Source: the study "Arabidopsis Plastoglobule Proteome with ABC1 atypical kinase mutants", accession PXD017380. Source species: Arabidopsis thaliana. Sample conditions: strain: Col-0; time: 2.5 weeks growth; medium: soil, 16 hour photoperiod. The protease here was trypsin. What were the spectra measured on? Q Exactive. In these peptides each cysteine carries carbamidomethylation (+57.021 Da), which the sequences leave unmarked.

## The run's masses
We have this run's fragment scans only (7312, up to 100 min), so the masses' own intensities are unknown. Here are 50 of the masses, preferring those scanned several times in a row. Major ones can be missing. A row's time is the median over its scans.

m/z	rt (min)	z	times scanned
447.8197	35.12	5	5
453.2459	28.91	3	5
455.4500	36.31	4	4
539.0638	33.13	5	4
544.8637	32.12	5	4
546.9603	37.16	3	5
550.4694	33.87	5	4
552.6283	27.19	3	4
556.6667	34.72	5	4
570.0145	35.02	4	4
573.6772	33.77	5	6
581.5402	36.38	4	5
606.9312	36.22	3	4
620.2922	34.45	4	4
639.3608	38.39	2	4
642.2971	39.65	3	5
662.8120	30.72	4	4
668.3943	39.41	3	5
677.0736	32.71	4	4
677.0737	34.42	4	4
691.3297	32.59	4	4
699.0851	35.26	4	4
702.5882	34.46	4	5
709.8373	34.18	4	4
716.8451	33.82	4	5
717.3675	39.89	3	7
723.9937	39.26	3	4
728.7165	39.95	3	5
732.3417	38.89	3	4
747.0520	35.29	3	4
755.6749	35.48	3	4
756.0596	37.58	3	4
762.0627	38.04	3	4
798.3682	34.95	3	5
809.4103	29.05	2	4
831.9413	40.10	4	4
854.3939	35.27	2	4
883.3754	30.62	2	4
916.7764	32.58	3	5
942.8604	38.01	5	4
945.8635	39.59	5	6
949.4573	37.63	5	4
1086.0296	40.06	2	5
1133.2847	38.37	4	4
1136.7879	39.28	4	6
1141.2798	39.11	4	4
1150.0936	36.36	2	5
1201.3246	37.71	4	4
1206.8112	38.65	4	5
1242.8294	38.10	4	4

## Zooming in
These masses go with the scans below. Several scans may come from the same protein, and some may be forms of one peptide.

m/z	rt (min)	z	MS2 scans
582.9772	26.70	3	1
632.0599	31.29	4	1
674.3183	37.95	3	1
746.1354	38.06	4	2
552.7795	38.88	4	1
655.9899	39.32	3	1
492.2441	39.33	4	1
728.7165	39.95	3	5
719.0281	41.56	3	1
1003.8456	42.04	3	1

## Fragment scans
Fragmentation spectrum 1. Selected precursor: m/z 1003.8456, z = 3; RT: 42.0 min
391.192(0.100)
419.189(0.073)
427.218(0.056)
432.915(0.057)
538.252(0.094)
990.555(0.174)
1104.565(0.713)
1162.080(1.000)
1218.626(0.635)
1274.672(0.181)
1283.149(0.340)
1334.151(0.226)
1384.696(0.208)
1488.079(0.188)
Fragment matches:
y18²⁺	1104.565
y19²⁺ +D	1162.080
y20²⁺ +I	1218.626
y21²⁺ +E	1283.149
b4-H2O	427.218
Ranking: {"ELTTEIDNNIEQIS[Formyl]SYKSEITELRR": "10%", "ELTTEIDNNIEQISS[Formyl]YKSEITELRR": "10%", "ELTTEIDNNIEQISSYKS[Formyl]EITELRR": "10%", "ELTTEIDNNIEQISSYK[Formyl]SEITELRR": "5%"}
The site of the modification is ambiguous.

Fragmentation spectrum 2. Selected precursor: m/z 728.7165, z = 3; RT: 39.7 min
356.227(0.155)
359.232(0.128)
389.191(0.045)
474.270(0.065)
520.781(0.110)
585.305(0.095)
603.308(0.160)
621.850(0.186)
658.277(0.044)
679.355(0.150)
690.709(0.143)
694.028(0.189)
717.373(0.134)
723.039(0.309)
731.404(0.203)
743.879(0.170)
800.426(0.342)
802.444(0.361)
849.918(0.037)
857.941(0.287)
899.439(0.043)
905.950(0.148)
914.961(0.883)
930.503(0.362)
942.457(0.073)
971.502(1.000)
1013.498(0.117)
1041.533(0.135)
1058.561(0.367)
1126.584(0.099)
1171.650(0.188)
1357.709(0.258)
Fragment matches:
y4	474.270
y5 +E	603.308
y6 +K	731.404
y7 +A	802.444
y8 +Q	930.503
y9 +Q	1058.561
y10 +L	1171.650
y11²⁺ +A	621.850
y12 +D	1357.709
y12²⁺	679.355
y13²⁺ +E	743.879
y14²⁺ +L	800.426
y15²⁺ +D	857.941
y16²⁺ +N	914.961
y17²⁺ +L	971.502
b3 +NKL	356.227
b5 +ND	585.305
b8 +LED	942.457
b9 +A	1013.498
b10 +L	1126.584
y9-NH3	1041.533
y9-H2O²⁺	520.781
y16-H2O²⁺	905.950
parent-NH3³⁺	723.039
Ranking: {"NKLNDLEDALQQAKEDLAR": "99%"}

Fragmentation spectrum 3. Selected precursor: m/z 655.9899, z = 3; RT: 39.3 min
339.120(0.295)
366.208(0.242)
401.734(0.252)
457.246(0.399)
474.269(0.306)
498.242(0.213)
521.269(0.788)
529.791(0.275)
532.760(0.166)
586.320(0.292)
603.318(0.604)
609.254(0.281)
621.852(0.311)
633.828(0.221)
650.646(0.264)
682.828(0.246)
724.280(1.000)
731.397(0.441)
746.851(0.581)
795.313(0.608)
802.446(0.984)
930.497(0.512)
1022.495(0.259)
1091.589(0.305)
Compared with scan 2, the neutral mass is about 218.18 Da lighter. Recurring here: that scan's y4, y5, y6, y7, y8 and y11²⁺. Moved by the same mass: that scan's b8 to 724.280 (b6 here), b9 to 795.313 (b7 here).
Fragment matches:
y4	474.269
y5 +E	603.318
y6 +K	731.397
y6²⁺	366.208
y7 +A	802.446
y7²⁺	401.734
y8 +Q	930.497
y9²⁺ +Q	529.791
y10²⁺ +L	586.320
y11²⁺ +A	621.852
b5	609.254
b6 +D	724.280
b7 +A	795.313
b13²⁺	746.851
y4-NH3	457.246
y9-NH3²⁺	521.269
a3	339.120
Ranking: {"LNDLEDALQQAKEDLAR plus an aluminium ion in place of three protons (+23.958 Da), site not determined": "90%"}

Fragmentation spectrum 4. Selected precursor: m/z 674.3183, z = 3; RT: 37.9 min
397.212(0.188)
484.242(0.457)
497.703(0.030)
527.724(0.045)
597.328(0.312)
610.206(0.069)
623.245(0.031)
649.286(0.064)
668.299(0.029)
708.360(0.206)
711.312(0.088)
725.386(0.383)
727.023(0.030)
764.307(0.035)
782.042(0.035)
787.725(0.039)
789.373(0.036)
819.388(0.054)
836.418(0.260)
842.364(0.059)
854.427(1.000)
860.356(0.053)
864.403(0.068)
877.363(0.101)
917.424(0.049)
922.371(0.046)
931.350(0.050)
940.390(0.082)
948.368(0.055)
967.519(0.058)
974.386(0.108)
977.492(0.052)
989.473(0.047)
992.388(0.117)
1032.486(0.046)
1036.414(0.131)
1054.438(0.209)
Fragment matches:
y3 +SYK	397.212
y4 +S	484.242
y5 +I	597.328
y6 +Q	725.386
y7 +E	854.427
y8 +I	967.519
b6	711.312
b8 +DN	940.390
b9 +N	1054.438
y6-NH3	708.360
y7-H2O	836.418
b8-H2O	922.371
b9-H2O	1036.414
Ranking: {"ELTTEIDNNIEQISSYK + an aluminium ion in place of three protons (+23.958 Da) (site open)": "90%"}

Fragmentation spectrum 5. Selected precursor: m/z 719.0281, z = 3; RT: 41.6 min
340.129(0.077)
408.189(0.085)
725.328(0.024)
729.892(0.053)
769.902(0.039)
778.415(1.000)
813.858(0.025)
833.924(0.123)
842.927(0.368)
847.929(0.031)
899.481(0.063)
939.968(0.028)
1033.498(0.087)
Fragment matches: none made
Ranking: no peptide assigned

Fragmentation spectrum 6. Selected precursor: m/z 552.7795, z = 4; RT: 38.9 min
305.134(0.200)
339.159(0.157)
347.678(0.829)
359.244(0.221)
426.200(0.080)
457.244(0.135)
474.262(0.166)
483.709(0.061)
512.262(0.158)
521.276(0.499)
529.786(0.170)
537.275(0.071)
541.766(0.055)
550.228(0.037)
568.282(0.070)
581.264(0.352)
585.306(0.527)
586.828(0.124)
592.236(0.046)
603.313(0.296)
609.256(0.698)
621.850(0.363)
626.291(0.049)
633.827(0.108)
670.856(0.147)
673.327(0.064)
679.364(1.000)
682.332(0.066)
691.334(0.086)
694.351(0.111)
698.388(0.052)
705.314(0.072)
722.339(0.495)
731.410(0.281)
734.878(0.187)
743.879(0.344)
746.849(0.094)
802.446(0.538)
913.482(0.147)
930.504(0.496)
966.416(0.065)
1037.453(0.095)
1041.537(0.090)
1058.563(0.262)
Against scan 2, this peptide measures about 23.96 Da heavier. The peaks in common include that scan's y5, y6, y7, y8, y9, y11²⁺, y12²⁺ and y13²⁺. Moved by the same mass: that scan's b5 to 609.256, b8 to 966.416, b9 to 1037.453.
Fragment matches:
y3 +LAR	359.244
y4 +D	474.262
y5 +E	603.313
y6 +K	731.410
y7 +A	802.446
y8 +Q	930.504
y9 +Q	1058.563
y9²⁺	529.786
y11²⁺ +AL	621.850
y12²⁺ +D	679.364
y13²⁺ +E	743.879
b5	609.256
b5²⁺	305.134
b6 +L	722.339
b7²⁺ +E	426.200
b8 +D	966.416
b8²⁺	483.709
b9 +A	1037.453
y4-NH3	457.244
y5-H2O	585.306
y8-NH3	913.482
y9-NH3	1041.537
y9-NH3²⁺	521.276
y12-NH3²⁺	670.856
y13-H2O²⁺	734.878
b5-NH3	592.236
b6-NH3	705.314
a5	581.264
a6	694.351
Ranking: {"NKLNDLEDALQQAKEDLAR with an aluminium ion in place of three protons (+23.958 Da); the site is not settled": "90%"}

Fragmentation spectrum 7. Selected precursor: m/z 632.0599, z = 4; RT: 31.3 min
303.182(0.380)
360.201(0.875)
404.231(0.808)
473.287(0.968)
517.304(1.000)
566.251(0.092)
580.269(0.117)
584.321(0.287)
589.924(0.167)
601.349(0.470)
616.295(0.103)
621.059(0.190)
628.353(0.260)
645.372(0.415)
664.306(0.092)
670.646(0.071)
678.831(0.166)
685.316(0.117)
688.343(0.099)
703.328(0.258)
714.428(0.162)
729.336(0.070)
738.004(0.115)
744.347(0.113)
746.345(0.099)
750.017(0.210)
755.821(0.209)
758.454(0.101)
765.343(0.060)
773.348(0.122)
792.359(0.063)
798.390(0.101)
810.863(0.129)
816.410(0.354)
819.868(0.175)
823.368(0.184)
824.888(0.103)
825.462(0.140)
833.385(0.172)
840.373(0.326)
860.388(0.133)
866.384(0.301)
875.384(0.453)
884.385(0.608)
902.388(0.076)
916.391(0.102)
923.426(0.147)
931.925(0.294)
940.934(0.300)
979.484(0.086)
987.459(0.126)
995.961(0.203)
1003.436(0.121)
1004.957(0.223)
Fragment matches:
y3 +AGR	303.182
y4 +T	404.231
y5 +I	517.304
y6 +Q	645.372
y7 +L	758.454
b6	616.295
b7 +S	703.328
b8 +L	816.410
b9 +Y	979.484
b14²⁺	819.868
b15²⁺ +E	884.385
b15³⁺	589.924
b16²⁺ +L	940.934
b17²⁺ +Q	1004.957
y6-NH3	628.353
b7-H2O	685.316
b8-H2O	798.390
b14-H2O²⁺	810.863
b15-H2O²⁺	875.384
b16-H2O²⁺	931.925
b17-H2O²⁺	995.961
Ranking: {"SKAEAESLYQSKYEELQITAGR plus an aluminium ion in place of three protons (+23.958 Da), site not determined": "40%"}

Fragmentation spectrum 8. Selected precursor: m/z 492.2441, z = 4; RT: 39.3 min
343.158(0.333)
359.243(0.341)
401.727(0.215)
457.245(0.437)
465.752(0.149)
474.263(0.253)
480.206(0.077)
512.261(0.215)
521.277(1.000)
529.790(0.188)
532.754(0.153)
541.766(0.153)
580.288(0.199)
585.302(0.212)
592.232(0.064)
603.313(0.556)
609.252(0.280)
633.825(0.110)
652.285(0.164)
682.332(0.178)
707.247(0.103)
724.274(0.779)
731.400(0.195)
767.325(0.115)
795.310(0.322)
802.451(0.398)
Same neutral mass as scan 3, in a different charge state and at about the same time. A modification may sit on another residue here, which would move the fragments between the two sites. The peaks in common include scan 3's b6, b7, y4, y5, y6, y7, y7²⁺ and y9²⁺.
Fragment matches:
y3 +LAR	359.243
y4 +D	474.263
y5 +E	603.313
y6 +K	731.400
y7 +A	802.451
y7²⁺	401.727
y8²⁺ +Q	465.752
y9²⁺ +Q	529.790
y15³⁺	580.288
b3 +LND	343.158
b5 +LE[Cation:Al]	609.252
b6 +D	724.274
b7 +A	795.310
b12²⁺	682.332
y4-NH3	457.245
y5-H2O	585.302
y9-NH3²⁺	521.277
b5-NH3	592.232
b6-NH3	707.247
Ranking: {"LNDLEDALQQAKEDLAR and an aluminium ion in place of three protons (+23.958 Da), position not fixed by the fragments": "90%"}

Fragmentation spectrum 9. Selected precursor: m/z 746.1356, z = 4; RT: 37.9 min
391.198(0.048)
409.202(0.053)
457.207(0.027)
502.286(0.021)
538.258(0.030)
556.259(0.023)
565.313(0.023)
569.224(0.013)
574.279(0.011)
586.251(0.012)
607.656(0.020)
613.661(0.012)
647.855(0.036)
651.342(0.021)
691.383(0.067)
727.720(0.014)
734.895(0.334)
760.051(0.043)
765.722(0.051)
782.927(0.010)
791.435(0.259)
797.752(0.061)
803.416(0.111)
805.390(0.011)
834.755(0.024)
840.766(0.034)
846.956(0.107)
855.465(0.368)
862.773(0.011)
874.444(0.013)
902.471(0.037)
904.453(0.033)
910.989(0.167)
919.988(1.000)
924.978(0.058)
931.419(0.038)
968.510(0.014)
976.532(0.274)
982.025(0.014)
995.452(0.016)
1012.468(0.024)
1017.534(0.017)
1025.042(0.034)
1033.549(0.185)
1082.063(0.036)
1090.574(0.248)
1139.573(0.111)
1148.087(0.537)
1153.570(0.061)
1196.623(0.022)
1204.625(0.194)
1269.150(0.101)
Fragment matches:
y8²⁺	502.286
y10²⁺ +YK	647.855
y11²⁺ +S	691.383
y12²⁺ +S	734.895
y13²⁺ +I	791.435
y14²⁺ +Q	855.465
y15²⁺ +E	919.988
y15³⁺	613.661
y16²⁺ +I	976.532
y17²⁺ +N	1033.549
y18²⁺ +N	1090.574
y19²⁺ +D	1148.087
y19³⁺	765.722
y20²⁺ +I	1204.625
y20³⁺	803.416
y21²⁺ +E	1269.150
b5	574.279
y13-NH3²⁺	782.927
y14-NH3²⁺	846.956
y15-H2O²⁺	910.989
y17-NH3²⁺	1025.042
y18-NH3²⁺	1082.063
y19-NH3²⁺	1139.573
b5-H2O	556.259
b9-H2O	1012.468
internal IDNN	457.207
Ranking: {"ELTTEIDNNIEQISSYKSEITELRR": "99%"}

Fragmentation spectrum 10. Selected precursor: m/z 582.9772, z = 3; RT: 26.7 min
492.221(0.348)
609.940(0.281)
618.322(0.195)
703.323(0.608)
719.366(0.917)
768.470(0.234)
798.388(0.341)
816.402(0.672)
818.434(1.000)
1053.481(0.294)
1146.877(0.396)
Fragment matches:
y5	618.322
y6 +T	719.366
y7 +V	818.434
b5	492.221
b7 +PN	703.323
b8 +L	816.402
b8-H2O	798.388
Ranking: {"HPDAAPNLIVTEAKDR": "90%"}

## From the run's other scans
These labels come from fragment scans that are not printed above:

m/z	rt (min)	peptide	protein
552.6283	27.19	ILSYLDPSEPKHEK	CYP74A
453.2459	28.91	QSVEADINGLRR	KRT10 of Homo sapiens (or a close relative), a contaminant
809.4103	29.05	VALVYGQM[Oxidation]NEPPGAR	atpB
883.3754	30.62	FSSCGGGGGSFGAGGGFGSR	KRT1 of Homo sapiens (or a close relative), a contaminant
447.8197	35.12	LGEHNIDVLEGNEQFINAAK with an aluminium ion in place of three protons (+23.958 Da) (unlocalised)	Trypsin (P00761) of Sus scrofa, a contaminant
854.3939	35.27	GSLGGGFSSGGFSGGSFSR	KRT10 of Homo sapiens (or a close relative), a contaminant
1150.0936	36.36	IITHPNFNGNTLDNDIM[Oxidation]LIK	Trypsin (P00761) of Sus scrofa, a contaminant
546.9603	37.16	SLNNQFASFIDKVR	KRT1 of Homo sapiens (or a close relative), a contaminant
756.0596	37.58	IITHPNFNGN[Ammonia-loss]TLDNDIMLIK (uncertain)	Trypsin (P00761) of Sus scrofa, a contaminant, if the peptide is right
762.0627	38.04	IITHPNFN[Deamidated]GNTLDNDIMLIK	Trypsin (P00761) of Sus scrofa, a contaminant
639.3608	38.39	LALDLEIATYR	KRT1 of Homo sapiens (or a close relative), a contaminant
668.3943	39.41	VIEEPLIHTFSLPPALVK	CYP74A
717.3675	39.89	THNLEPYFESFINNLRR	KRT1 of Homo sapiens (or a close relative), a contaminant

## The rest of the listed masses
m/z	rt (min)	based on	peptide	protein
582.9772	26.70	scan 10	HPDAAPNLIVTEAKDR	PPOX1
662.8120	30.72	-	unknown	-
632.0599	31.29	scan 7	SKAEAESLYQSKYEELQITAGR plus an aluminium ion in place of three protons (+23.958 Da), site not determined (only a guess)	KRT1 of Homo sapiens (or a close relative), a contaminant, if the peptide is right
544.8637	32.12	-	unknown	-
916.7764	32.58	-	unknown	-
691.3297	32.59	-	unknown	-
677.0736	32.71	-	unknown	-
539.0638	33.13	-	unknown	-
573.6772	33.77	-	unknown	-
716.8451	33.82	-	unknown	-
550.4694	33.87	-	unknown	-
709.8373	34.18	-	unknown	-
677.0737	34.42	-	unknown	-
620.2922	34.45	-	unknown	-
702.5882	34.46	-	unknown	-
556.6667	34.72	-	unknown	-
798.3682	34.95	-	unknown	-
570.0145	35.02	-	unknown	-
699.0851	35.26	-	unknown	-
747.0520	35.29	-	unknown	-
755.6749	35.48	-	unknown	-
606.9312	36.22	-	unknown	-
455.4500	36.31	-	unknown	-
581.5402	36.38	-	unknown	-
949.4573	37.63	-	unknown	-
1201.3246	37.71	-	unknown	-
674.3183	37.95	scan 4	ELTTEIDNNIEQISSYK with an aluminium ion in place of three protons (+23.958 Da) (unlocalised)	KRT10 of Homo sapiens (or a close relative), a contaminant
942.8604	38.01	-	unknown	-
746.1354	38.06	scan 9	ELTTEIDNNIEQISSYKSEITELRR	KRT10 of Homo sapiens (or a close relative), a contaminant
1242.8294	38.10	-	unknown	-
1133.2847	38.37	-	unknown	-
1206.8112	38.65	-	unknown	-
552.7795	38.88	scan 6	NKLNDLEDALQQAKEDLAR with an aluminium ion in place of three protons (+23.958 Da) (unlocalised)	KRT1 of Homo sapiens (or a close relative), a contaminant
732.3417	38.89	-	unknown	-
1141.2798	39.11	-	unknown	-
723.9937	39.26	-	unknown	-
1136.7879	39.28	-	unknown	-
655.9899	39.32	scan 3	LNDLEDALQQAKEDLAR plus an aluminium ion in place of three protons (+23.958 Da), site not determined	KRT1 of Homo sapiens (or a close relative), a contaminant
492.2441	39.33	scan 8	LNDLEDALQQAKEDLAR plus an aluminium ion in place of three protons (+23.958 Da), site not determined	KRT1 of Homo sapiens (or a close relative), a contaminant
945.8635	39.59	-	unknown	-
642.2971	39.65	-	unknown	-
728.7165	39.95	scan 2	NKLNDLEDALQQAKEDLAR	KRT1 of Homo sapiens (or a close relative), a contaminant
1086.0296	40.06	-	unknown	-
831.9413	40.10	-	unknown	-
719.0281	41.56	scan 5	unknown	-
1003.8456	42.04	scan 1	ELTTEIDNNIEQIS[Formyl]SYKSEITELRR (only a guess)	KRT10 of Homo sapiens (or a close relative), a contaminant, if the peptide is right

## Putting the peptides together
- Scans 2, 3, 6 and 8: 2 peptides of Keratin, type II cytoskeletal 1 (KRT1, P04264, Homo sapiens), a common contaminant. These scans cover residues 442-460 of its 644 residues. Scan 7 may belong here too.
- Scans 4 and 9: 2 peptides of Keratin, type I cytoskeletal 10 (KRT10, P13645, Homo sapiens), a common contaminant. These scans cover residues 346-370 of its 584 residues. Scan 1 may belong here too.